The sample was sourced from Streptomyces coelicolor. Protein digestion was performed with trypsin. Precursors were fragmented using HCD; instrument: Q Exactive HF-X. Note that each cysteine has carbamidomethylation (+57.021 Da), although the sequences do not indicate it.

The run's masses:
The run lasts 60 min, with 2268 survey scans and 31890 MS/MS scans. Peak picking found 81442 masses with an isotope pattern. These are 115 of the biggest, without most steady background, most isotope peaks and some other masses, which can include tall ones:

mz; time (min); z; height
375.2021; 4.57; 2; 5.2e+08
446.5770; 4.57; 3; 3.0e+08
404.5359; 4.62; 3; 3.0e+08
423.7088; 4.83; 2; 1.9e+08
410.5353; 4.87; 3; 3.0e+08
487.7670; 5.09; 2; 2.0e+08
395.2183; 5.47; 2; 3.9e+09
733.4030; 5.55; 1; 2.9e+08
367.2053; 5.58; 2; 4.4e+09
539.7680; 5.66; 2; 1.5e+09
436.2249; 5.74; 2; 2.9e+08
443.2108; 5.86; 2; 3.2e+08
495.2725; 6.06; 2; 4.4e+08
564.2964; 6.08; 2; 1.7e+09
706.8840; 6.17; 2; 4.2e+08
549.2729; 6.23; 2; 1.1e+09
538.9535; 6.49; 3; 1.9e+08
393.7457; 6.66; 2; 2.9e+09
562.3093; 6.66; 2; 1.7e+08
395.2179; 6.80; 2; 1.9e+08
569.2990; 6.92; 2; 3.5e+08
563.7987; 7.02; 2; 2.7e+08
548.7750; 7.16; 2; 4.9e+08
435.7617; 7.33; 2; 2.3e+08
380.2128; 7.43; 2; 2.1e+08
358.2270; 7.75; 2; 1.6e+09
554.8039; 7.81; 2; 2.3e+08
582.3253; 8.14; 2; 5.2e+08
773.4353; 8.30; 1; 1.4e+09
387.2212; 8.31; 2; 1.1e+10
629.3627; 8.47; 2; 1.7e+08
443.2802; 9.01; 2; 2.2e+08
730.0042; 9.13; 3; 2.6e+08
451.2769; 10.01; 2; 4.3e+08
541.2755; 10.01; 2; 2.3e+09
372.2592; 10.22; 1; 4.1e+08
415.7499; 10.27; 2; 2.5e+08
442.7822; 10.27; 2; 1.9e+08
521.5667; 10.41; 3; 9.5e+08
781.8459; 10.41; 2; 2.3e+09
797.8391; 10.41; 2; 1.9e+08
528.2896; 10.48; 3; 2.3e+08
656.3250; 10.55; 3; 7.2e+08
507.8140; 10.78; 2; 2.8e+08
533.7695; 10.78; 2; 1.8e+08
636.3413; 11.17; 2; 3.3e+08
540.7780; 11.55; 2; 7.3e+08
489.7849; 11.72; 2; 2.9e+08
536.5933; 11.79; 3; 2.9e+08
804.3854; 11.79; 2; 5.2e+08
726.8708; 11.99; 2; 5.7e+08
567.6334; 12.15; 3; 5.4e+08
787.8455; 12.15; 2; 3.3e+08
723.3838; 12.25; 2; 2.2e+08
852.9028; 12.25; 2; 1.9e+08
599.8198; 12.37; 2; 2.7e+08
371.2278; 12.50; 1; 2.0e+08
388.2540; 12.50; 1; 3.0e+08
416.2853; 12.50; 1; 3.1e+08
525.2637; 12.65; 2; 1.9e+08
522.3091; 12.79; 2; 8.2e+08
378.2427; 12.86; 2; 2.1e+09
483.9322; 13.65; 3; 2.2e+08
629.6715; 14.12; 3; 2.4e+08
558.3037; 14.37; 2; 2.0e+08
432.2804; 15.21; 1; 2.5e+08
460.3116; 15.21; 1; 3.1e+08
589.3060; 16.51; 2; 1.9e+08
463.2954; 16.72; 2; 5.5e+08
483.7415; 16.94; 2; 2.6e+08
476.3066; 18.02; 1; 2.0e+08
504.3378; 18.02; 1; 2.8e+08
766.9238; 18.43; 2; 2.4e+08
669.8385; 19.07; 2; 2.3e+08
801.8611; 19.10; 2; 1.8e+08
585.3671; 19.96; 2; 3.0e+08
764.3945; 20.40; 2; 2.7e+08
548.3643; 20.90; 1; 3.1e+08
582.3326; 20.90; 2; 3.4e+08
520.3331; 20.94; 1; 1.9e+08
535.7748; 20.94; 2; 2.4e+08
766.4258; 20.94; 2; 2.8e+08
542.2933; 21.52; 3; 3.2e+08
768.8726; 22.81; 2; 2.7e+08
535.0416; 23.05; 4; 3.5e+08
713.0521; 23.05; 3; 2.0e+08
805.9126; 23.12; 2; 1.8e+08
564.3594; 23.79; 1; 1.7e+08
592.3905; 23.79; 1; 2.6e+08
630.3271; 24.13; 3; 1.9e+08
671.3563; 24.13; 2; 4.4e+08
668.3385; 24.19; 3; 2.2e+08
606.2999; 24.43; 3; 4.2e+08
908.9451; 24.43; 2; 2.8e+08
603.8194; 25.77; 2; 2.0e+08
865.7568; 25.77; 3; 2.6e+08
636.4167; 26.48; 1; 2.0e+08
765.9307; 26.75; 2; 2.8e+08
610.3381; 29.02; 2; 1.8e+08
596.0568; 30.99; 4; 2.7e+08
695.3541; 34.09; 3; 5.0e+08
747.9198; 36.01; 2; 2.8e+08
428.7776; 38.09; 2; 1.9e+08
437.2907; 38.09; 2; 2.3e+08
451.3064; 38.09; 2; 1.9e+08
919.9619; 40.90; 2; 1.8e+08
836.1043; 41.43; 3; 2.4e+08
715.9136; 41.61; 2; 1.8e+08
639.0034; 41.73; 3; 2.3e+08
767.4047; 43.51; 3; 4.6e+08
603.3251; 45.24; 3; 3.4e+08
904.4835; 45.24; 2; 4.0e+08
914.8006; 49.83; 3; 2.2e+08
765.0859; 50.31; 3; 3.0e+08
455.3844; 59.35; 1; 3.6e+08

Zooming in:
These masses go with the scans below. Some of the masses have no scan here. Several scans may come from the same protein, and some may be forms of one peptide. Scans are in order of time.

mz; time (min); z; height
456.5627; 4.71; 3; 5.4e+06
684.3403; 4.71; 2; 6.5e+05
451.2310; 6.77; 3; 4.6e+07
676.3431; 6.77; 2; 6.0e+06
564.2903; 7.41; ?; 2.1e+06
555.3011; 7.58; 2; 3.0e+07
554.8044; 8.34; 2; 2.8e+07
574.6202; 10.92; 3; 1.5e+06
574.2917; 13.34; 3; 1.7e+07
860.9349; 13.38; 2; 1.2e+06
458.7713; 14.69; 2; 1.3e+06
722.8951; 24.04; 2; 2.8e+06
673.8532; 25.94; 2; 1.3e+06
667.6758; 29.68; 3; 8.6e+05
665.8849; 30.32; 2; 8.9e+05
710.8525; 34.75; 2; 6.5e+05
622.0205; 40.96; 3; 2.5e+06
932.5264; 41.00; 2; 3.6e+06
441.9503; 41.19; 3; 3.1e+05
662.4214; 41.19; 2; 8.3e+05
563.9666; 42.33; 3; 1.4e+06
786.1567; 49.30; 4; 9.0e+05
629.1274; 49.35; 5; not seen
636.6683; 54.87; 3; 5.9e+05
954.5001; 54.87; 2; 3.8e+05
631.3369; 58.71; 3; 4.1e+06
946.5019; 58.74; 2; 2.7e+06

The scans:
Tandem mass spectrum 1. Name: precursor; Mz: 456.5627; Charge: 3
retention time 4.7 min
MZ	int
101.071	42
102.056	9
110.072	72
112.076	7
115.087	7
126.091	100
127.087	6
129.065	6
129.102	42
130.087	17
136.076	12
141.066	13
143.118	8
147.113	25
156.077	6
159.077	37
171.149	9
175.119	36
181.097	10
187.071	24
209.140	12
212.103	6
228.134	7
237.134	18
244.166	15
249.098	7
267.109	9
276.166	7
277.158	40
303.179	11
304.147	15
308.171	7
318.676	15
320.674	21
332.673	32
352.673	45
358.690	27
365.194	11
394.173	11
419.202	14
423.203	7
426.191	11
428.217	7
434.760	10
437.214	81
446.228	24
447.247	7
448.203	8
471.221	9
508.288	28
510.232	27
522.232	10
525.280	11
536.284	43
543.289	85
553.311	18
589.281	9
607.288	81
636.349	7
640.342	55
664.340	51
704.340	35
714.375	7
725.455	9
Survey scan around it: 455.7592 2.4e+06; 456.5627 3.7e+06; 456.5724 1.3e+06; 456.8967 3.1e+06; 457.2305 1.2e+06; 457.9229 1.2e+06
Sequence: K[Acetyl]EHVQPPSM[Oxidation]TR - firm, 99%
Source protein: MarR-family protein (SCO4336, Q9KXM1)
Peaks accounted for:
101.071 immonium Q
102.056 immonium E
110.072 immonium H
126.091 immonium K(ac)-NH3
143.118 a1
175.119 y1
212.103 y3++
276.166 y2
304.147 y5++
320.674 y6-CH4SO++
332.673 b5++
352.673 y6++
365.194 internal HVQ
419.202 b3-H2O
423.203 y3
437.214 b3
508.288 a4
510.232 y4
536.284 b4
543.289 y5-CH4SO
589.281 y5-H2O
607.288 y5
636.349 a5
640.342 y6-CH4SO
664.340 b5
704.340 y6

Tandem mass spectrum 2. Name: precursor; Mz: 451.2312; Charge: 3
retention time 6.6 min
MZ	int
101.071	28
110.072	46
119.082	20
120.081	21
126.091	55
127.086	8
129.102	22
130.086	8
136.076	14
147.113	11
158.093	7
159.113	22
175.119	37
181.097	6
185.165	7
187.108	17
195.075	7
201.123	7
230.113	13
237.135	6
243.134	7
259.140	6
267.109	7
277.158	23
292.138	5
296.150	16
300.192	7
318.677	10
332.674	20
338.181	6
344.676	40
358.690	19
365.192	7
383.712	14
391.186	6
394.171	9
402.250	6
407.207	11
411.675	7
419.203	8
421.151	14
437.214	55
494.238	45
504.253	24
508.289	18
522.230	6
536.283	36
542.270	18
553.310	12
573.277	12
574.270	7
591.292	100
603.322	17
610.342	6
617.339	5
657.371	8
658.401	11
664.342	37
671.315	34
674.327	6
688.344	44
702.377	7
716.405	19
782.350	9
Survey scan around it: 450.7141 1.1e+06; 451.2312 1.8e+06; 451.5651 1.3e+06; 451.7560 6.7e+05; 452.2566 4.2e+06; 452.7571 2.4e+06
Relative to scan 1, this peptide measures about 15.99 Da lighter. Recurring here: scan 1's b3, b4, b5, b5++ and y1. Shifted by that mass, divided by the ion's charge: scan 1's y3 to 407.207, y4 to 494.238, y5 to 591.292, y5++ to 296.150, y6 to 688.344.
Sequence: K[Acetyl]EHVQPPSMTR - firm, 99%
Source protein: MarR-family protein (SCO4336, Q9KXM1)
Peaks accounted for:
101.071 immonium Q
110.072 immonium H
126.091 immonium K(ac)-NH3
158.093 y1-NH3
175.119 y1
237.135 internal HV
259.140 y2-NH3
267.109 internal EH
296.150 y5++
332.674 b5++
344.676 y6++
365.192 internal HVQ
407.207 y3
419.203 b3-H2O
437.214 b3
494.238 y4
508.289 a4
536.283 b4
573.277 y5-H2O
574.270 y5-NH3
591.292 y5
664.342 b5
671.315 y6-NH3
688.344 y6

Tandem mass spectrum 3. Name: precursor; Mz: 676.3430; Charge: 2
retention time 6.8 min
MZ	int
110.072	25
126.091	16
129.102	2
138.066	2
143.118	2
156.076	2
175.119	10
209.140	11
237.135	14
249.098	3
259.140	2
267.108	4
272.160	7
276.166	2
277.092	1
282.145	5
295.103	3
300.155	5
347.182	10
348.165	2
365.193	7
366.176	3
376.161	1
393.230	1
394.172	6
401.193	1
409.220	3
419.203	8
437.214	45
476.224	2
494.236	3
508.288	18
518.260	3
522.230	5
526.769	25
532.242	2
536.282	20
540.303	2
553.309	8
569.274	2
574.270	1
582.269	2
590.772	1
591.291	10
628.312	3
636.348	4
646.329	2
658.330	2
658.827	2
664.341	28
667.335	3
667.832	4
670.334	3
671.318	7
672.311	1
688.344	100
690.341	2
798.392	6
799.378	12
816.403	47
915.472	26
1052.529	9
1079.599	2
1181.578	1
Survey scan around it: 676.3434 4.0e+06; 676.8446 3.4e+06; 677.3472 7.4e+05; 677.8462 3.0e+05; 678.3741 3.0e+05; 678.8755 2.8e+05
The same neutral mass as scan 2, at another charge and at about the same time. The peaks in common include that scan's b3, b4, b5, y1, y4, y5 and y6.
Sequence: K[Acetyl]EHVQPPSMTR - firm, 99%
Source protein: MarR-family protein (SCO4336, Q9KXM1)
Peaks accounted for:
110.072 immonium H
126.091 immonium K(ac)-NH3
143.118 a1
175.119 y1
209.140 internal HV-CO
237.135 internal HV
249.098 internal EH-H2O
259.140 y2-NH3
267.108 internal EH
272.160 a2
276.166 y2
282.145 b2-H2O
300.155 b2
348.165 internal EHV-H2O
365.193 internal HVQ
366.176 internal EHV
409.220 a3
419.203 b3-H2O
437.214 b3
476.224 y4-H2O
494.236 y4
508.288 a4
518.260 y9-NH3++
526.769 y9++
536.282 b4
574.270 y5-NH3
591.291 y5
636.348 a5
646.329 b5-H2O
664.341 b5
667.335 precursor-H2O++
667.832 precursor-NH3++
670.334 y6-H2O
671.318 y6-NH3
688.344 y6
798.392 y7-H2O
799.378 y7-NH3
816.403 y7
915.472 y8
1052.529 y9
1181.578 y10

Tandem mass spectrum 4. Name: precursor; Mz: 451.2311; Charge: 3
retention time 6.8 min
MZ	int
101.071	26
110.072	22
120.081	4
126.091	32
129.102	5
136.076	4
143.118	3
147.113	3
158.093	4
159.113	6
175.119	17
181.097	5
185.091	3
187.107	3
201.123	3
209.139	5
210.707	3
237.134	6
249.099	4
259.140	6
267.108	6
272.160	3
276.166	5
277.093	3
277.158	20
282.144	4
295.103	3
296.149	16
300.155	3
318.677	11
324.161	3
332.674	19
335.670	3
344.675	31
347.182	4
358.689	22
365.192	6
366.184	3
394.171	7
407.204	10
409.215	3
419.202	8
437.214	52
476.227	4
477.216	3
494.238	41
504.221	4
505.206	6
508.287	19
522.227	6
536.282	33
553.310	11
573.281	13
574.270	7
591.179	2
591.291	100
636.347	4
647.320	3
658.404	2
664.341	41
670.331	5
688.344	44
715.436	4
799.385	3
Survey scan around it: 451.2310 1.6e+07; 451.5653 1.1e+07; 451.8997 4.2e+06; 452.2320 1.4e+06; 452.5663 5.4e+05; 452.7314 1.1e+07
The same neutral mass as scan 3, in a different charge state and at about the same time. Recurring here: that scan's b3, b4, b5, y1, y2, y4, y5 and y6.
Sequence: K[Acetyl]EHVQPPSMTR - firm, 98%
Source protein: MarR-family protein (SCO4336, Q9KXM1)
Peaks accounted for:
101.071 immonium Q
110.072 immonium H
126.091 immonium K(ac)-NH3
143.118 a1
158.093 y1-NH3
175.119 y1
185.091 internal PS
209.139 internal HV-CO
237.134 internal HV
249.099 internal EH-H2O
259.140 y2-NH3
267.108 internal EH
272.160 a2
276.166 y2
282.144 b2-H2O
296.149 y5++
300.155 b2
324.161 b5-NH3++
332.674 b5++
335.670 y6-H2O++
344.675 y6++
365.192 internal HVQ
407.204 y3
409.215 a3
419.202 b3-H2O
437.214 b3
476.227 y4-H2O
477.216 y4-NH3
494.238 y4
508.287 a4
536.282 b4
573.281 y5-H2O
574.270 y5-NH3
591.291 y5
636.347 a5
647.320 b5-NH3
664.341 b5
670.331 y6-H2O
688.344 y6

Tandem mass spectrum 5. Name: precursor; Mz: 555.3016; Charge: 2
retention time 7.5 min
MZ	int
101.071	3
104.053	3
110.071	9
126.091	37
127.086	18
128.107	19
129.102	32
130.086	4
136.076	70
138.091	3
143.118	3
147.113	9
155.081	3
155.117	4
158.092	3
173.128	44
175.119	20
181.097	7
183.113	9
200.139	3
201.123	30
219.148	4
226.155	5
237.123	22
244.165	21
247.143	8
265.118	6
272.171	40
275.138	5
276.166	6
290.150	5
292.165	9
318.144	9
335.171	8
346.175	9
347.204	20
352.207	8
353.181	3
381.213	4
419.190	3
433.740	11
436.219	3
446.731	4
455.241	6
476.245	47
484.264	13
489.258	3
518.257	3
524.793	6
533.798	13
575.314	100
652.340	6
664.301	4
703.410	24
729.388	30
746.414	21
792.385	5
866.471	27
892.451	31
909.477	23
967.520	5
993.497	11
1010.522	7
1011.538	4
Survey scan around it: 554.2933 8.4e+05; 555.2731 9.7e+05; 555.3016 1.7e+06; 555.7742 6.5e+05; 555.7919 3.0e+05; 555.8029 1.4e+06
Sequence: VTYK[Carbamyl]VEATR - good, 90%
Source protein: DNA-directed RNA polymerase subunit alpha (rpoA, P60312)
Peaks accounted for:
136.076 immonium Y
158.092 y1-NH3
173.128 a2
175.119 y1
183.113 b2-H2O
201.123 b2
237.123 internal TY-CO
265.118 internal TY
276.166 y2
335.171 internal YK[Carbamyl]
346.175 b3-H2O
347.204 y3
436.219 internal TYK[Carbamyl]
446.731 y7-NH3++
455.241 y7++
476.245 y4
518.257 b4-NH3
575.314 y5
729.388 y6-NH3
746.414 y6
892.451 y7-NH3
909.477 y7
993.497 y8-NH3
1010.522 y8

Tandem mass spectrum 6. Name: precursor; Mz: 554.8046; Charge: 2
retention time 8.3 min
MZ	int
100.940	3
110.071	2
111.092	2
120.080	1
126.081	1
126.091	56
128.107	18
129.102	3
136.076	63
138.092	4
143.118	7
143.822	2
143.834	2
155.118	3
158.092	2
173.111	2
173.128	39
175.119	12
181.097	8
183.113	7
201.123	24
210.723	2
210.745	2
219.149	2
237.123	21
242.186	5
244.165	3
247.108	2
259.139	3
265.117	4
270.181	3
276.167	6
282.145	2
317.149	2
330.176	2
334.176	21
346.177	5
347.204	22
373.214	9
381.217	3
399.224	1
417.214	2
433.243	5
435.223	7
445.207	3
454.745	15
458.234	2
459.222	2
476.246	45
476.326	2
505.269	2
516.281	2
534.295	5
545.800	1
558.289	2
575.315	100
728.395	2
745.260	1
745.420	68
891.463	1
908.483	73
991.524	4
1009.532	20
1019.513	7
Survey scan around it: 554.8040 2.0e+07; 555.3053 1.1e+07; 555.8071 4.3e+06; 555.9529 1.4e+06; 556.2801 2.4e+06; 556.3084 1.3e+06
Relative to scan 5, this peptide measures about 0.99 Da lighter. The peaks in common include that scan's b2, y1, y2, y3, y4 and y5. Shifted by that mass, divided by the ion's charge: scan 5's y6 to 745.420, y7 to 908.483, y7++ to 454.745, y8 to 1009.532.
Sequence: VTYK[Acetyl]VEATR - firm, 99%
Source protein: DNA-directed RNA polymerase subunit alpha (rpoA, P60312)
Peaks accounted for:
126.091 immonium K(ac)-NH3
136.076 immonium Y
143.118 immonium K(ac)
158.092 y1-NH3
173.128 a2
175.119 y1
183.113 b2-H2O
201.123 b2
237.123 internal TY-CO
242.186 internal K[Acetyl]V-CO
247.108 internal TY-H2O
259.139 y2-NH3
265.117 internal TY
270.181 internal K[Acetyl]V
276.167 y2
330.176 y3-NH3
334.176 internal YK[Acetyl]
346.177 b3-H2O
347.204 y3
373.214 y6++
399.224 internal K[Acetyl]VE
417.214 internal TYK[Acetyl]-H2O
433.243 internal YK[Acetyl]V
435.223 internal TYK[Acetyl]
454.745 y7++
458.234 y4-H2O
459.222 y4-NH3
476.246 y4
505.269 y8++
516.281 b4-H2O
534.295 b4
545.800 precursor-H2O++
558.289 y5-NH3
575.315 y5
728.395 y6-NH3
745.420 y6
891.463 y7-NH3
908.483 y7
991.524 y8-H2O
1009.532 y8

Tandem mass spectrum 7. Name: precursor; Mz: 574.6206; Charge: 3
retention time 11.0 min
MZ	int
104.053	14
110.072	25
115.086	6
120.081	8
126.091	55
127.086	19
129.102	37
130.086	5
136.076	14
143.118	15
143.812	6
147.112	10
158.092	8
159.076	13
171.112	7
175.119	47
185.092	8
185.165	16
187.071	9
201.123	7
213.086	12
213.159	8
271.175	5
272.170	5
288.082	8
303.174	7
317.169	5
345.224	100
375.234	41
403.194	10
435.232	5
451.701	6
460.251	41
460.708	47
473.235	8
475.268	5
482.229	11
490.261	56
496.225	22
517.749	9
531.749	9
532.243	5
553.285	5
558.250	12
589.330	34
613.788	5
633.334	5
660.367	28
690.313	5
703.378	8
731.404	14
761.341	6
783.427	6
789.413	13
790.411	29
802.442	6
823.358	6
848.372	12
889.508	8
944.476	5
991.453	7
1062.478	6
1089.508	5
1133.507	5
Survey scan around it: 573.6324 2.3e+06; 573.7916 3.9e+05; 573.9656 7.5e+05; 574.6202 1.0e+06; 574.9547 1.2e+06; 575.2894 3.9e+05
Sequence: PDLK[Acetyl]HGDDAAAVN[Deamidated]SLR - good, 90%
Source protein: MarR-family protein (SCO4336, Q9KXM1)
Peaks accounted for:
110.072 immonium H
126.091 immonium K(ac)-NH3
143.118 immonium K(ac)
158.092 y1-NH3
159.076 internal DA-CO
171.112 internal AV
175.119 y1
185.092 a2
187.071 internal DA
201.123 internal SL
213.086 b2
271.175 y2-NH3
288.082 internal GDD
317.169 b5++
375.234 y3
403.194 b7++
451.701 b8-H2O++
460.708 b8++
473.235 y4-NH3
490.261 y4
496.225 b9++
531.749 b10++
558.250 b11-H2O++
589.330 y5
613.788 y12++
633.334 b5
660.367 y6
731.404 y7
802.442 y8
991.453 b9
1062.478 b10
1089.508 y11
1133.507 b11

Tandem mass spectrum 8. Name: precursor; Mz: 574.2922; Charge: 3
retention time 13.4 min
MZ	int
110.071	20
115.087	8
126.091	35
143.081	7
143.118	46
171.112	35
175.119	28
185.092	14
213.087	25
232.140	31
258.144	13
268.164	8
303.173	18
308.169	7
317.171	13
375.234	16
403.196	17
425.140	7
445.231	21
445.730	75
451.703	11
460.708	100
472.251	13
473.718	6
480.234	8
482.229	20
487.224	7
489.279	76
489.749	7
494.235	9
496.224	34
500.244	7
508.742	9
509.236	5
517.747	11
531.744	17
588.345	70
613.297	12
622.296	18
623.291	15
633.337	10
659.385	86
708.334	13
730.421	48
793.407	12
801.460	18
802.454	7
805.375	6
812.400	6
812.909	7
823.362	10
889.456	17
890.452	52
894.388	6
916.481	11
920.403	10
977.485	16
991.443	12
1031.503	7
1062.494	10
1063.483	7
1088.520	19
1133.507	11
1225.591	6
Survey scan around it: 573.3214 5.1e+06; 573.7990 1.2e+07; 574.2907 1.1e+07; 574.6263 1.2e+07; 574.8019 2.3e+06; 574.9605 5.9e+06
Compared with scan 7, this peptide measures about 0.99 Da lighter. The peaks in common include scan 7's b8++, b9, b9++, b10, b10++, b11, y1 and y3. Shifted by that mass: that scan's y4 to 489.279, y5 to 588.345, y6 to 659.385, y7 to 730.421, y8 to 801.460.
Sequence: PDLK[Acetyl]HGDDAAAVNSLR - firm, 99%
Source protein: MarR-family protein (SCO4336, Q9KXM1)
Peaks accounted for:
110.071 immonium H
115.087 internal AA-CO
126.091 immonium K(ac)-NH3
143.081 internal AA
143.118 immonium K(ac)
171.112 internal AV
175.119 y1
185.092 a2
213.087 b2
308.169 b5-H2O++
317.171 b5++
375.234 y3
403.196 b7++
425.140 internal HGDD
451.703 b8-H2O++
460.708 b8++
472.251 y4-NH3
487.224 b9-H2O++
489.279 y4
496.224 b9++
531.744 b10++
588.345 y5
613.297 y12++
633.337 b5
659.385 y6
708.334 b14-H2O++
730.421 y7
801.460 y8
805.375 b7
812.400 y15++
812.909 y15++ 13C
916.481 y9
920.403 b8
991.443 b9
1031.503 y10
1062.494 b10
1088.520 y11
1133.507 b11
1225.591 y12

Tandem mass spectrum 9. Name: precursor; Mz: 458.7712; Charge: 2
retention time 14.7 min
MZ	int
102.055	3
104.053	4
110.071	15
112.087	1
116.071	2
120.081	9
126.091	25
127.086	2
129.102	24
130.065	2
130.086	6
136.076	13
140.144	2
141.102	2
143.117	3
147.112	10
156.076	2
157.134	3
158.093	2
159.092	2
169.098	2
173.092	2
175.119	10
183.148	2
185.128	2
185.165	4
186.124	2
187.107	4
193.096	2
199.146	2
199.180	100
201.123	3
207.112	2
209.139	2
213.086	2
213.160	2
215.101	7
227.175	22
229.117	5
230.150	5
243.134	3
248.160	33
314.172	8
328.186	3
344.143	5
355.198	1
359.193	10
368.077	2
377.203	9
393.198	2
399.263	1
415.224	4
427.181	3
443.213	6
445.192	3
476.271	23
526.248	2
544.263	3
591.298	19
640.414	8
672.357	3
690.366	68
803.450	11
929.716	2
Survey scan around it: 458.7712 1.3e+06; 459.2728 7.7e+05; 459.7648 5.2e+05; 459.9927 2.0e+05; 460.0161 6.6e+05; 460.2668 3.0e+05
Sequence: LIVDVETK - firm, 99%
Source protein: DNA-directed RNA polymerase subunit alpha (rpoA, P60312)
Peaks accounted for:
102.055 immonium E
129.102 y1-H2O
130.086 y1-NH3
147.112 y1
185.165 internal IV-CO
187.107 internal VD-CO
199.180 a2
201.123 internal VE-CO
213.160 internal IV
215.101 internal VD
227.175 b2
229.117 internal VE
230.150 y2-H2O
248.160 y2
314.172 internal VDV
328.186 internal IVD
344.143 internal DVE
359.193 y3-H2O
377.203 y3
443.213 internal VDVE
445.192 internal DVET
476.271 y4
591.298 y5
672.357 y6-H2O
690.366 y6
803.450 y7

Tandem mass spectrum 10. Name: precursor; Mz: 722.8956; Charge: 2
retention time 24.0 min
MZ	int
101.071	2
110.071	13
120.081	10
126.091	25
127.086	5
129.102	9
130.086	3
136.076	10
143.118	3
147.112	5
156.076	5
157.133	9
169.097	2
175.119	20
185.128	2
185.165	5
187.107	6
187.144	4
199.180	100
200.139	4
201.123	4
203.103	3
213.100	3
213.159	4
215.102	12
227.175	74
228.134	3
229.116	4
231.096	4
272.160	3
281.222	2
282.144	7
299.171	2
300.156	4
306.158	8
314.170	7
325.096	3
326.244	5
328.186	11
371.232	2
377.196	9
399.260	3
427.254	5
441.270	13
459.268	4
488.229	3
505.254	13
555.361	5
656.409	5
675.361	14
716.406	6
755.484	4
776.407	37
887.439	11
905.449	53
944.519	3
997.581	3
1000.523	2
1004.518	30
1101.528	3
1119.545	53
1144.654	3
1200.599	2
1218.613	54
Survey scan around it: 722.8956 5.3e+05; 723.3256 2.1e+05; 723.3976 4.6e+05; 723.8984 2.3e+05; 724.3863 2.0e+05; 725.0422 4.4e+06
Relative to scan 9, this peptide measures about 528.25 Da heavier. Shared peaks include scan 9's b2. Shifted by that mass: that scan's y1 to 675.361 (y5 here), y2 to 776.407 (y6 here), y3 to 905.449 (y7 here), y4 to 1004.518 (y8 here), y5 to 1119.545 (y9 here).
Sequence: LIVDVETK[Acetyl]QAMR - firm, 99%
Source protein: DNA-directed RNA polymerase subunit alpha (rpoA, P60312)
Peaks accounted for:
101.071 immonium Q
126.091 immonium K(ac)-NH3
143.118 immonium K(ac)
175.119 y1
185.165 internal IV-CO
187.107 internal VD-CO
199.180 a2
201.123 internal VE-CO
203.103 internal ET-CO
213.159 internal IV
215.102 internal VD
227.175 b2
229.116 internal VE
231.096 internal ET
272.160 internal TK[Acetyl]
299.171 internal K[Acetyl]Q
306.158 y2
314.170 internal VDV
326.244 b3
328.186 internal IVD
377.196 y3
427.254 internal IVDV
441.270 b4
488.229 y4-NH3
505.254 y4
675.361 y5
776.407 y6
887.439 y7-H2O
905.449 y7
1004.518 y8
1101.528 y9-H2O
1119.545 y9
1200.599 y10-H2O
1218.613 y10

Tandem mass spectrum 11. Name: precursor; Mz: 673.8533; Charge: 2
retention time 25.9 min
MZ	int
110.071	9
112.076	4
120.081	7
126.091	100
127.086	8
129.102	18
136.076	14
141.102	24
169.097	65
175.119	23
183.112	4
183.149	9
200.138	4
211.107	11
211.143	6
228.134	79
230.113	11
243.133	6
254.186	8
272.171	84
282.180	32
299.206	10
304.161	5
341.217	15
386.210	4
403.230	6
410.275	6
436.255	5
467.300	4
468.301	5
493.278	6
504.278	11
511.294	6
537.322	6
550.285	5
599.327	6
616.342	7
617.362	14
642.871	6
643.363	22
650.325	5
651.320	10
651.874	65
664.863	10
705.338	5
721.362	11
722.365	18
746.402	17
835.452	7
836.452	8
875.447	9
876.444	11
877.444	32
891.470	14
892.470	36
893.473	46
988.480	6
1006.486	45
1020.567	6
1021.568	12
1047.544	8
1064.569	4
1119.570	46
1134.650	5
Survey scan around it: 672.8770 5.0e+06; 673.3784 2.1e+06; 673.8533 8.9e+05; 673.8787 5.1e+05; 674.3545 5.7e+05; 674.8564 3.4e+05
Sequence: GK[Acetyl]LEMELTVER - firm, 99%
Source protein: DNA-directed RNA polymerase subunit alpha (rpoA, P60312)
Peaks accounted for:
126.091 immonium K(ac)-NH3
175.119 y1
200.138 a2
211.107 b2-NH3
228.134 b2
304.161 y2
341.217 b3
403.230 y3
504.278 y4
617.362 y5
746.402 y6
877.444 y7
988.480 y8-H2O
1006.486 y8
1119.570 y9

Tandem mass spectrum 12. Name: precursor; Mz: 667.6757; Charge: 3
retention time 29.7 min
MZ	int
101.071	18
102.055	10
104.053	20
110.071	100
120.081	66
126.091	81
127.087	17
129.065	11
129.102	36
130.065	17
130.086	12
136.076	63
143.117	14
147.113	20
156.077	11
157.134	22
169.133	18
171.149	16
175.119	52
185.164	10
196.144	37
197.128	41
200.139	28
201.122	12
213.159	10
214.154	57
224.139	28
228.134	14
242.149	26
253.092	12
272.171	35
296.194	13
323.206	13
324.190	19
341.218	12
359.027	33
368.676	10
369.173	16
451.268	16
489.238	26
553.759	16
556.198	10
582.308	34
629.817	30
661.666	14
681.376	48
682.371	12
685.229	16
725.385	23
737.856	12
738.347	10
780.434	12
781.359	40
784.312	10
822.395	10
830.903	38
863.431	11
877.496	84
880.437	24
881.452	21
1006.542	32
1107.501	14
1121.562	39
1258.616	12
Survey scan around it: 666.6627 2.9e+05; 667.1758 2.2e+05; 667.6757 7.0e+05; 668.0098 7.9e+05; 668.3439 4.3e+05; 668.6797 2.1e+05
Sequence: QLVVSSEHDEPVVMYLR - firm, 99%
Source protein: DNA-directed RNA polymerase subunit alpha (rpoA, P60312)
Peaks accounted for:
101.071 a1
102.055 immonium E
104.053 immonium M
110.071 immonium H
136.076 immonium Y
169.133 internal PV-CO
175.119 y1
185.164 internal LV-CO
197.128 internal PV
213.159 internal LV
214.154 a2
224.139 b2-H2O
242.149 b2
253.092 internal HD
296.194 internal PVV
323.206 b3-H2O
324.190 b3-NH3
341.218 b3
451.268 y3
489.238 b9-H2O++
553.759 b10-H2O++
582.308 y4
629.817 y10++
661.666 precursor-H2O+++
681.376 y5
725.385 b7-H2O
737.856 y12++
780.434 y6
781.359 y13++
822.395 y14-NH3++
830.903 y14++
863.431 b8-NH3
877.496 y7
880.437 b8
1006.542 y8
1107.501 b10-NH3
1121.562 y9
1258.616 y10

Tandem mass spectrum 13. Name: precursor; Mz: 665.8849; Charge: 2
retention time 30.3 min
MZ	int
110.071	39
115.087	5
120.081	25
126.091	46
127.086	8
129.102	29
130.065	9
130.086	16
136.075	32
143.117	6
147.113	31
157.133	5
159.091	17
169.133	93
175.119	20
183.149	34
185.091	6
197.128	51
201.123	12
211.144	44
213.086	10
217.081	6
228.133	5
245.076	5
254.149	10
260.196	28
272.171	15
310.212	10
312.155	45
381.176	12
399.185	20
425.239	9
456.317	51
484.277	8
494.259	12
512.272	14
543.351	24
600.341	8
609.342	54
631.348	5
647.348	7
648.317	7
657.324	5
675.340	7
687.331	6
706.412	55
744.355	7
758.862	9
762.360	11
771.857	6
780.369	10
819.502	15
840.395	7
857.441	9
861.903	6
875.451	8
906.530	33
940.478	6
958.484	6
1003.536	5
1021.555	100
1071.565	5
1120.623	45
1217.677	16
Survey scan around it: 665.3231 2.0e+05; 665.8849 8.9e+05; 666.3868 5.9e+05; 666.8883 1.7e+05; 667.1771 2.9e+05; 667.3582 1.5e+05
Sequence: IPVDSIYSPVLK - firm, 99%
Source protein: DNA-directed RNA polymerase subunit alpha (rpoA, P60312)
Peaks accounted for:
129.102 y1-H2O
130.086 y1-NH3
136.075 immonium Y
147.113 y1
169.133 internal PV-CO
183.149 a2
185.091 internal SP
197.128 internal PV
201.123 internal SI
211.144 b2
260.196 y2
310.212 b3
312.155 internal PVD
399.185 internal PVDS
425.239 b4
456.317 y4
484.277 a5
494.259 b5-H2O
512.272 b5
543.351 y5
600.341 y11-H2O++
609.342 y11++
706.412 y6
819.502 y7
857.441 b8-H2O
875.451 b8
906.530 y8
1003.536 y9-H2O
1021.555 y9
1071.565 b10
1120.623 y10
1217.677 y11

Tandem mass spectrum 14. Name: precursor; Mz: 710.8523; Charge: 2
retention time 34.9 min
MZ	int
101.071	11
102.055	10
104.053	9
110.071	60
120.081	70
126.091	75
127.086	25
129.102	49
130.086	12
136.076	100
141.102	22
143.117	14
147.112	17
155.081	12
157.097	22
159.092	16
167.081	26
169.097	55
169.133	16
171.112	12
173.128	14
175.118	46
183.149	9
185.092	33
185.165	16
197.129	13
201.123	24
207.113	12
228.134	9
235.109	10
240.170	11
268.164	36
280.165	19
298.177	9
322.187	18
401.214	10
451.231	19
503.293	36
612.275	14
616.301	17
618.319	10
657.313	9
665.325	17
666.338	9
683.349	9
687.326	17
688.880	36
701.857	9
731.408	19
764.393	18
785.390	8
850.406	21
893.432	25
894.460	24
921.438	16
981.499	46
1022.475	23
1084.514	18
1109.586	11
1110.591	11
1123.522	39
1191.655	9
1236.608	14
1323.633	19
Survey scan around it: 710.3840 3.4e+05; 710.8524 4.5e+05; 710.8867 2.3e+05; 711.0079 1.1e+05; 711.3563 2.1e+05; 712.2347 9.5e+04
Sequence: PSLTEEVVDEFR - firm, 99%
Source protein: DNA-directed RNA polymerase subunit alpha (rpoA, P60312)
Peaks accounted for:
102.055 immonium E
120.081 immonium F
157.097 a2
167.081 b2-H2O
175.118 y1
185.092 b2
280.165 b3-H2O
298.177 b3
322.187 y2
451.231 y3
657.313 b6
665.325 y5
764.393 y6
893.432 y7
1022.475 y8
1123.522 y9
1236.608 y10
1323.633 y11

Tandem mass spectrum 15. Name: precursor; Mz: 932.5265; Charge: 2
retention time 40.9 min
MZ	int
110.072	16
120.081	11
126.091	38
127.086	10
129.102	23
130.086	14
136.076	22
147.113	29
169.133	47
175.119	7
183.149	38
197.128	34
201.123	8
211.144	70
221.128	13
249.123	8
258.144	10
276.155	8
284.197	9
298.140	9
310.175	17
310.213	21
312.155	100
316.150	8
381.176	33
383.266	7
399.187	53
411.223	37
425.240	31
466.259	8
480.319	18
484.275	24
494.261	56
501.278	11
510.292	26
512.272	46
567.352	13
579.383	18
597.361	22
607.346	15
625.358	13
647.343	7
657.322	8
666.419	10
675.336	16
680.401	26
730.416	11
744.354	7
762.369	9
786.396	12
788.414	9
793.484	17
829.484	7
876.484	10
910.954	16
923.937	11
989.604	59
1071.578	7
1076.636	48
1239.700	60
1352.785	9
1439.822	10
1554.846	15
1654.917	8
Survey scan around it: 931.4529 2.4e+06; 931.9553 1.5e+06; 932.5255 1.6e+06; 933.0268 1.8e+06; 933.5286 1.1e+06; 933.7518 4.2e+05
Relative to scan 13, this peptide measures about 533.28 Da heavier. Recurring here: scan 13's b2, b3, b4, b5, b10 and y1. Moved by the same mass: that scan's y2 to 793.484 (y6 here), y4 to 989.604 (y8 here), y5 to 1076.636 (y9 here), y6 to 1239.700 (y10 here), y7 to 1352.785 (y11 here).
Sequence: IPVDSIYSPVLK[Acetyl]VTYK - firm, 99%
Source protein: DNA-directed RNA polymerase subunit alpha (rpoA, P60312)
Peaks accounted for:
126.091 immonium K(ac)-NH3
129.102 y1-H2O
130.086 y1-NH3
136.076 immonium Y
147.113 y1
169.133 internal PV-CO
183.149 a2
197.128 internal PV
201.123 internal SI
211.144 b2
284.197 internal LK[Acetyl]
298.140 internal DSI-H2O
310.175 y2
310.213 b3
312.155 internal PVD
316.150 internal DSI
383.266 internal VLK[Acetyl]
399.187 internal PVDS
411.223 y3
425.240 b4
480.319 internal PVLK[Acetyl]
484.275 a5
494.261 b5-H2O
510.292 y4
512.272 b5
579.383 internal PVLK[Acetyl]V
597.361 a6
607.346 b6-H2O
625.358 b6
675.336 internal PVDSIY
680.401 y5
788.414 b7
793.484 y6
989.604 y8
1071.578 b10
1076.636 y9
1239.700 y10
1352.785 y11
1439.822 y12
1554.846 y13

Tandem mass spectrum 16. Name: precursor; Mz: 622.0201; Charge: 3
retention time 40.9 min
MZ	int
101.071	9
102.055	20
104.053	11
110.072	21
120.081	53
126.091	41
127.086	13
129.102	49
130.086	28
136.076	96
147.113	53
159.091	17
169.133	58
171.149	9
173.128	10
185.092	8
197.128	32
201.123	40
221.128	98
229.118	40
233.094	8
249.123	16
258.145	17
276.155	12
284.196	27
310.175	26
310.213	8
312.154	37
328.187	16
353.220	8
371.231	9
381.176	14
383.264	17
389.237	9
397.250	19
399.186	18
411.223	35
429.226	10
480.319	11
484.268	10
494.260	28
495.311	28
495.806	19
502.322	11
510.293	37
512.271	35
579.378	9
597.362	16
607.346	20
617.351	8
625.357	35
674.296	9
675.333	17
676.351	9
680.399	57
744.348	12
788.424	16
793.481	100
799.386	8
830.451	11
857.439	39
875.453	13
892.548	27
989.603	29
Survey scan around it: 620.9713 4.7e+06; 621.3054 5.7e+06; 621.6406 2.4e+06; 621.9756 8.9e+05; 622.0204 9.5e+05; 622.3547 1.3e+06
The same neutral mass as scan 15, at another charge and at about the same time. Shared peaks include that scan's b7, y1, y2, y3, y4, y5, y6 and y8.
Sequence: IPVDSIYSPVLK[Acetyl]VTYK - firm, 99%
Source protein: DNA-directed RNA polymerase subunit alpha (rpoA, P60312)
Peaks accounted for:
126.091 immonium K(ac)-NH3
129.102 y1-H2O
130.086 y1-NH3
136.076 immonium Y
147.113 y1
169.133 internal PV-CO
173.128 internal SI-CO
185.092 internal SP
197.128 internal PV
201.123 internal SI
284.196 internal LK[Acetyl]
310.175 y2
310.213 b3
312.154 internal PVD
353.220 internal K[Acetyl]VT-H2O
371.231 internal K[Acetyl]VT
383.264 internal VLK[Acetyl]
399.186 internal PVDS
411.223 y3
480.319 internal PVLK[Acetyl]
494.260 b5-H2O
510.293 y4
512.271 b5
597.362 a6
607.346 b6-H2O
625.357 b6
675.333 internal PVDSIY
680.399 y5
788.424 b7
793.481 y6
857.439 b8-H2O
875.453 b8
892.548 y7
989.603 y8

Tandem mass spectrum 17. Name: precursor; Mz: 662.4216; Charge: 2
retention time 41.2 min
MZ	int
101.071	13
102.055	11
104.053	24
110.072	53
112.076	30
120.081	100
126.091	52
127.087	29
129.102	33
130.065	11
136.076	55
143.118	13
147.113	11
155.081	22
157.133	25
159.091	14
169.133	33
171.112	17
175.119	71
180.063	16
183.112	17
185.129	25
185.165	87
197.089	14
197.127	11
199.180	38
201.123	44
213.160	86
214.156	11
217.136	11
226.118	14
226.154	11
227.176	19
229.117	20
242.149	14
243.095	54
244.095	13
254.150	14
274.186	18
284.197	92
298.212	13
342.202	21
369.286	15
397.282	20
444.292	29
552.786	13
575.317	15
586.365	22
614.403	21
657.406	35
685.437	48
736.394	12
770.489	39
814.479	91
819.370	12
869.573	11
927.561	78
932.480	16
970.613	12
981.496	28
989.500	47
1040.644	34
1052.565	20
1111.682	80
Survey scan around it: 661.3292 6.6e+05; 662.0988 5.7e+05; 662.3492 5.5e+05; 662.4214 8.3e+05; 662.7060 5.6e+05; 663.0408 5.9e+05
Sequence: IVALLEAK[Acetyl]GLVR - firm, 99%
Source protein: MarR-family protein (SCO4336, Q9KXM1)
Peaks accounted for:
102.055 immonium E
126.091 immonium K(ac)-NH3
143.118 immonium K(ac)
175.119 y1
185.165 a2
213.160 b2
274.186 y2
284.197 b3
298.212 internal ALL
369.286 a4
397.282 b4
444.292 y4
614.403 y5
685.437 y6
814.479 y7
927.561 y8
1040.644 y9
1111.682 y10

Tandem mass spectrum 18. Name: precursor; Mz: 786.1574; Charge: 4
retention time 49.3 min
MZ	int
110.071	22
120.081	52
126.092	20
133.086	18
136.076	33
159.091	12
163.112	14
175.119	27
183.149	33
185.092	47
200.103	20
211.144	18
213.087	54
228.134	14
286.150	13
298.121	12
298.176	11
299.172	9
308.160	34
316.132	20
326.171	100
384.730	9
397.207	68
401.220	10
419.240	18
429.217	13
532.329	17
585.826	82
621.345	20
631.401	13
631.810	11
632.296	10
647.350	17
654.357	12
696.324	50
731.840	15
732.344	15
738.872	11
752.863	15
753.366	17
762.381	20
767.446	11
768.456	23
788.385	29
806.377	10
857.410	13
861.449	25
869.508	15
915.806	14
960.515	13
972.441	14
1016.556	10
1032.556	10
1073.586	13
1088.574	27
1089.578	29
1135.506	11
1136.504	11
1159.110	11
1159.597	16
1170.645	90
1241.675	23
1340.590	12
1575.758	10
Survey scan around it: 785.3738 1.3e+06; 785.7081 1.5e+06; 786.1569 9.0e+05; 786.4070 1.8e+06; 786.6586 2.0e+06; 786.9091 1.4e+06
Sequence: DPIAPSMIMVTHHVEEIAPGFTHVLMIR - firm, 99%
Source protein: ABC transporter ATP-binding subunit (SCO1798, Q9X9Z4)
Peaks accounted for:
110.071 immonium H
120.081 immonium F
175.119 y1
183.149 internal PI-CO
185.092 a2
211.144 internal PI
213.087 b2
298.121 internal PSM-H2O
298.176 a3
308.160 b3-H2O
316.132 internal PSM
326.171 b3
384.730 y6++
397.207 b4
419.240 y3
429.217 internal PSMI
532.329 y4
585.826 y10++
621.345 y11++
631.401 y5
768.456 y6
869.508 y7
915.806 y24+++
1016.556 y8
1073.586 y9
1159.110 y20++
1170.645 y10
1241.675 y11

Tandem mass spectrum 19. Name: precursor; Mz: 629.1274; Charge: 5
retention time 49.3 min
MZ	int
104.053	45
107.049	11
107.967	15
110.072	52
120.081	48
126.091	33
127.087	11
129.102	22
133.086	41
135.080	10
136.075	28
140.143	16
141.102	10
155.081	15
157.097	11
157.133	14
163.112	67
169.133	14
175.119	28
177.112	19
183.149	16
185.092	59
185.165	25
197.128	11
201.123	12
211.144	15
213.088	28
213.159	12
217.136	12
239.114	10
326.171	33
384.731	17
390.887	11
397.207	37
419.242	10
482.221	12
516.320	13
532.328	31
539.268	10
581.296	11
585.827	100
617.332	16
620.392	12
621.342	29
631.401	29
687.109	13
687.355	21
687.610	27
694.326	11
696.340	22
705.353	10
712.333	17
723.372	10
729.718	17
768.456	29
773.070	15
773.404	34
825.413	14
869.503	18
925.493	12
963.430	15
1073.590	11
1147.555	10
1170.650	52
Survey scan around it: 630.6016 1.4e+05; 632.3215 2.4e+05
Same neutral mass as scan 18, at another charge and at about the same time. Shared peaks include that scan's y5, y6, y6++, y7, y9, y10, y10++ and y11++.
Sequence: DPIAPSMIMVTHHVEEIAPGFTHVLMIR - firm, 99%
Source protein: ABC transporter ATP-binding subunit (SCO1798, Q9X9Z4)
Peaks accounted for:
104.053 immonium M
110.072 immonium H
120.081 immonium F
127.087 internal PG-CO
155.081 internal PG
175.119 y1
183.149 internal PI-CO
185.092 a2
185.165 internal VL-CO
201.123 internal VT
211.144 internal PI
213.088 b2
213.159 internal VL
239.114 internal TH
326.171 b3
384.731 y6++
390.887 y10+++
397.207 b4
419.242 y3
532.328 y4
581.296 b6
585.827 y10++
621.342 y11++
631.401 y5
694.326 b7-H2O
712.333 b7
768.456 y6
773.070 y20+++
773.404 y20+++ 13C
825.413 b8
869.503 y7
1073.590 y9
1170.650 y10

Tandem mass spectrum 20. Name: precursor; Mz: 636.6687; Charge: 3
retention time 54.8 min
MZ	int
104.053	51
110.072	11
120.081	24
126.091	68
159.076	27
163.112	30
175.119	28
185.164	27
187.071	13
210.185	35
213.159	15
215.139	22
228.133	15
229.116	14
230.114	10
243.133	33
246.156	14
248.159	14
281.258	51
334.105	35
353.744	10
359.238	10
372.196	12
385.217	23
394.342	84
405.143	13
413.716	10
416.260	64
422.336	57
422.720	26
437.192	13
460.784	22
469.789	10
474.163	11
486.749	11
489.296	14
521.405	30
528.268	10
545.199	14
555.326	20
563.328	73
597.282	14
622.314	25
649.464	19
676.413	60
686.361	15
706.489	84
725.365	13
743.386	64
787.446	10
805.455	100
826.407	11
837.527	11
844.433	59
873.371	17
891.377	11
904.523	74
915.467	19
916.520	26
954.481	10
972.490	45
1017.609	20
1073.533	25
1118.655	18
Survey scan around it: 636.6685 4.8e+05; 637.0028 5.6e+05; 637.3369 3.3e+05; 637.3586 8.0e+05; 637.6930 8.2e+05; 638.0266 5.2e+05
Sequence: DAM[Oxidation]ASAGK[Acetyl]TLVELFGLAR - firm, 99%
Source protein: DNA-directed RNA polymerase subunit alpha (rpoA, P60312)
Peaks accounted for:
104.053 immonium M
120.081 immonium F
126.091 immonium K(ac)-NH3
159.076 a2
175.119 y1
187.071 b2
230.114 internal ASA
246.156 y2
334.105 b3
359.238 y3
405.143 b4
416.260 y4
437.192 b9-H2O++
474.163 b5-H2O
545.199 b6-H2O
563.328 y5
676.413 y6
787.446 y7-H2O
805.455 y7
873.371 b9-H2O
891.377 b9
904.523 y8
1017.609 y9
1118.655 y10

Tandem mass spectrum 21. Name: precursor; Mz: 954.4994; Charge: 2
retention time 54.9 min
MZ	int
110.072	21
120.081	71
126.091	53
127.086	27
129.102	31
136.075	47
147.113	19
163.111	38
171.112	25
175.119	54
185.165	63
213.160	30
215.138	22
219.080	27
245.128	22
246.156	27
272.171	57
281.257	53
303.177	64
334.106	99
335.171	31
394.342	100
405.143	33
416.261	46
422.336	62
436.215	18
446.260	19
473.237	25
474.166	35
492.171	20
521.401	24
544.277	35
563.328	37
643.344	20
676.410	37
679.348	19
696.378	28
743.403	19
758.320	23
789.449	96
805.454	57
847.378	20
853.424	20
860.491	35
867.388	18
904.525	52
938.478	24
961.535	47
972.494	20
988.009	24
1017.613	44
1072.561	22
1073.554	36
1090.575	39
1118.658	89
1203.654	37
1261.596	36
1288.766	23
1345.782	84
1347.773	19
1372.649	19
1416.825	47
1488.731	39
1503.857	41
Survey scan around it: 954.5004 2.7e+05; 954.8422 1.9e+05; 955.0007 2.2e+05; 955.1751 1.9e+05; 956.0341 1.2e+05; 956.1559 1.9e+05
The same neutral mass as scan 20, at another charge and at about the same time. Shared peaks include that scan's y2, y4, y5, y6, y7, y8, y9 and y10.
Sequence: DAM[Oxidation]ASAGK[Acetyl]TLVELFGLAR - firm, 99%
Source protein: DNA-directed RNA polymerase subunit alpha (rpoA, P60312)
Peaks accounted for:
120.081 immonium F
126.091 immonium K(ac)-NH3
175.119 y1
246.156 y2
334.106 b3
405.143 b4
416.261 y4
474.166 b5-H2O
492.171 b5
563.328 y5
676.410 y6
805.454 y7
904.525 y8
1017.613 y9
1118.658 y10
1288.766 y11
1345.782 y12
1416.825 y13
1503.857 y14

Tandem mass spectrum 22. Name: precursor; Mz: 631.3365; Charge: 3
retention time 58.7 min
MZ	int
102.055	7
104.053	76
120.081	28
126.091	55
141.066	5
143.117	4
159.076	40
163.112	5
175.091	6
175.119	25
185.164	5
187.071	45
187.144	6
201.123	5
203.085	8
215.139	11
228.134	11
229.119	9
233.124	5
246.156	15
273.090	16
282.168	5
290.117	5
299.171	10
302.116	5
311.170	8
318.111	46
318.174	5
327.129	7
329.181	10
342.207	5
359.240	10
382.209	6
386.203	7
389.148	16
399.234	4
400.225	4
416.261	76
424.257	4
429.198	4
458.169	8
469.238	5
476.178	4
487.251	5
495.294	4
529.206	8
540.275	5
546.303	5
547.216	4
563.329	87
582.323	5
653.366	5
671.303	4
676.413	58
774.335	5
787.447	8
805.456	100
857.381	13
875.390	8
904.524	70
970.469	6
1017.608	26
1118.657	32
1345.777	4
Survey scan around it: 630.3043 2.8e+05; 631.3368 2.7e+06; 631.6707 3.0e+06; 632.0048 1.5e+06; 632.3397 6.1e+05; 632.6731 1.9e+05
Against scan 21, this peptide measures about 16.00 Da lighter. Shared peaks include scan 21's y4, y5, y6, y7, y8, y9, y10 and y12. Moved by the same mass: that scan's b3 to 318.111, b4 to 389.148, b5 to 476.178.
Sequence: DAMASAGK[Acetyl]TLVELFGLAR - firm, 99%
Source protein: DNA-directed RNA polymerase subunit alpha (rpoA, P60312)
Peaks accounted for:
102.055 immonium E
104.053 immonium M
120.081 immonium F
126.091 immonium K(ac)-NH3
143.117 immonium K(ac)
159.076 a2
175.091 internal AM-CO
175.119 y1
187.071 b2
187.144 internal TL-CO
201.123 internal VE-CO
203.085 internal AM
215.139 internal TL
228.134 internal GK[Acetyl]
229.119 internal VE
246.156 y2
282.168 y5++
290.117 a3
299.171 internal AGK[Acetyl]
311.170 internal GK[Acetyl]T-H2O
318.111 b3
329.181 internal GK[Acetyl]T
359.240 y3
386.203 internal SAGK[Acetyl]
389.148 b4
399.234 y4-NH3
416.261 y4
429.198 b9-H2O++
458.169 b5-H2O
476.178 b5
529.206 b6-H2O
546.303 y5-NH3
547.216 b6
563.329 y5
676.413 y6
787.447 y7-H2O
805.456 y7
857.381 b9-H2O
875.390 b9
904.524 y8
970.469 b10-H2O
1017.608 y9
1118.657 y10
1345.777 y12

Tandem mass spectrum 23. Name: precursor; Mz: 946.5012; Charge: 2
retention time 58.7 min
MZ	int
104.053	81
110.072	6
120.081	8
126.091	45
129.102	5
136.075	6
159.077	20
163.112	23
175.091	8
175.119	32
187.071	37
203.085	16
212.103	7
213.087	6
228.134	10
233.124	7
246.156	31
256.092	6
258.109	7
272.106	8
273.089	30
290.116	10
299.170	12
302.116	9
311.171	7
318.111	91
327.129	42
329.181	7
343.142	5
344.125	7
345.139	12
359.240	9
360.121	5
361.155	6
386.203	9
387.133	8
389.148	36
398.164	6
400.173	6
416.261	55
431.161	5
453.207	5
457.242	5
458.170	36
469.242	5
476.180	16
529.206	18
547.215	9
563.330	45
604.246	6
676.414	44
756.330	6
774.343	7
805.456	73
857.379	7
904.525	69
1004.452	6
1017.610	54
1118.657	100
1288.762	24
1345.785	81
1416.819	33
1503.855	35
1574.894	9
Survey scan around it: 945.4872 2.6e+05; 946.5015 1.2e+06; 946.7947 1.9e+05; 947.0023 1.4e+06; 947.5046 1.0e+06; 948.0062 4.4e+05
The same neutral mass as scan 22, at another charge and at about the same time. Recurring here: that scan's y4, y5, y6, y7, y8, y9, y10 and y12.
Sequence: DAMASAGK[Acetyl]TLVELFGLAR - firm, 99%
Source protein: DNA-directed RNA polymerase subunit alpha (rpoA, P60312)
Peaks accounted for:
104.053 immonium M
120.081 immonium F
126.091 immonium K(ac)-NH3
159.077 a2
175.091 internal AM-CO
175.119 y1
187.071 b2
203.085 internal AM
228.134 internal GK[Acetyl]
246.156 y2
290.116 a3
299.170 internal AGK[Acetyl]
311.171 internal GK[Acetyl]T-H2O
318.111 b3
329.181 internal GK[Acetyl]T
359.240 y3
361.155 a4
386.203 internal SAGK[Acetyl]
389.148 b4
416.261 y4
458.170 b5-H2O
476.180 b5
529.206 b6-H2O
547.215 b6
563.330 y5
676.414 y6
756.330 b8-H2O
774.343 b8
805.456 y7
857.379 b9-H2O
904.525 y8
1017.610 y9
1118.657 y10
1288.762 y11
1345.785 y12
1416.819 y13
1503.855 y14
1574.894 y15

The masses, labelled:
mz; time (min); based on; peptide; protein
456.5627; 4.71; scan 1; K[Acetyl]EHVQPPSM[Oxidation]TR; MarR-family protein (Q9KXM1)
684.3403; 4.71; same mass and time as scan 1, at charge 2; K[Acetyl]EHVQPPSM[Oxidation]TR; MarR-family protein (Q9KXM1)
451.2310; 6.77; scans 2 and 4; K[Acetyl]EHVQPPSMTR; MarR-family protein (Q9KXM1)
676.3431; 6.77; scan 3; K[Acetyl]EHVQPPSMTR; MarR-family protein (Q9KXM1)
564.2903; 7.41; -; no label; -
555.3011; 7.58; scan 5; VTYK[Carbamyl]VEATR; rpoA
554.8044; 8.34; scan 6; VTYK[Acetyl]VEATR; rpoA
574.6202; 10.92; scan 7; PDLK[Acetyl]HGDDAAAVN[Deamidated]SLR; MarR-family protein (Q9KXM1)
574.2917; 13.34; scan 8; PDLK[Acetyl]HGDDAAAVNSLR; MarR-family protein (Q9KXM1)
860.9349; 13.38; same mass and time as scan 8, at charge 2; PDLK[Acetyl]HGDDAAAVNSLR; MarR-family protein (Q9KXM1)
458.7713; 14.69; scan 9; LIVDVETK; rpoA
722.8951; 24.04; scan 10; LIVDVETK[Acetyl]QAMR; rpoA
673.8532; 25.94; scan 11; GK[Acetyl]LEMELTVER; rpoA
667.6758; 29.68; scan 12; QLVVSSEHDEPVVMYLR; rpoA
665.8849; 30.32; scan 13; IPVDSIYSPVLK; rpoA
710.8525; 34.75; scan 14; PSLTEEVVDEFR; rpoA
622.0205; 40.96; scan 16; IPVDSIYSPVLK[Acetyl]VTYK; rpoA
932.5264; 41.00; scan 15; IPVDSIYSPVLK[Acetyl]VTYK; rpoA
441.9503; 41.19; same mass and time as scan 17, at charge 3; IVALLEAK[Acetyl]GLVR; MarR-family protein (Q9KXM1)
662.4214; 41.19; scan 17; IVALLEAK[Acetyl]GLVR; MarR-family protein (Q9KXM1)
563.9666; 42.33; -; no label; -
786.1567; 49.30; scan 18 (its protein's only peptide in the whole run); DPIAPSMIMVTHHVEEIAPGFTHVLMIR; ABC transporter ATP-binding subunit (Q9X9Z4) (rests on one peptide)
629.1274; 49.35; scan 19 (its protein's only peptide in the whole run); DPIAPSMIMVTHHVEEIAPGFTHVLMIR; ABC transporter ATP-binding subunit (Q9X9Z4) (rests on one peptide)
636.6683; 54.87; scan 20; DAM[Oxidation]ASAGK[Acetyl]TLVELFGLAR; rpoA
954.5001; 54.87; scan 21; DAM[Oxidation]ASAGK[Acetyl]TLVELFGLAR; rpoA
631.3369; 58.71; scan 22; DAMASAGK[Acetyl]TLVELFGLAR; rpoA
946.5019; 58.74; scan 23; DAMASAGK[Acetyl]TLVELFGLAR; rpoA

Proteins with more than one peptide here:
- Scans 1, 2, 3, 4, 7, 8 and 17: 3 peptides of MarR-family protein (SCO4336, Q9KXM1). These scans cover residues 2-17 and 61-83 of its 145 residues.
- Scans 5, 6, 9, 10, 11, 12, 13, 14, 15, 16, 20, 21, 22 and 23: 9 peptides of DNA-directed RNA polymerase subunit alpha (rpoA, P60312). These scans cover residues 7-18, 82-98, 132-142, 162-182, 192-203 and 206-223 of its 340 residues.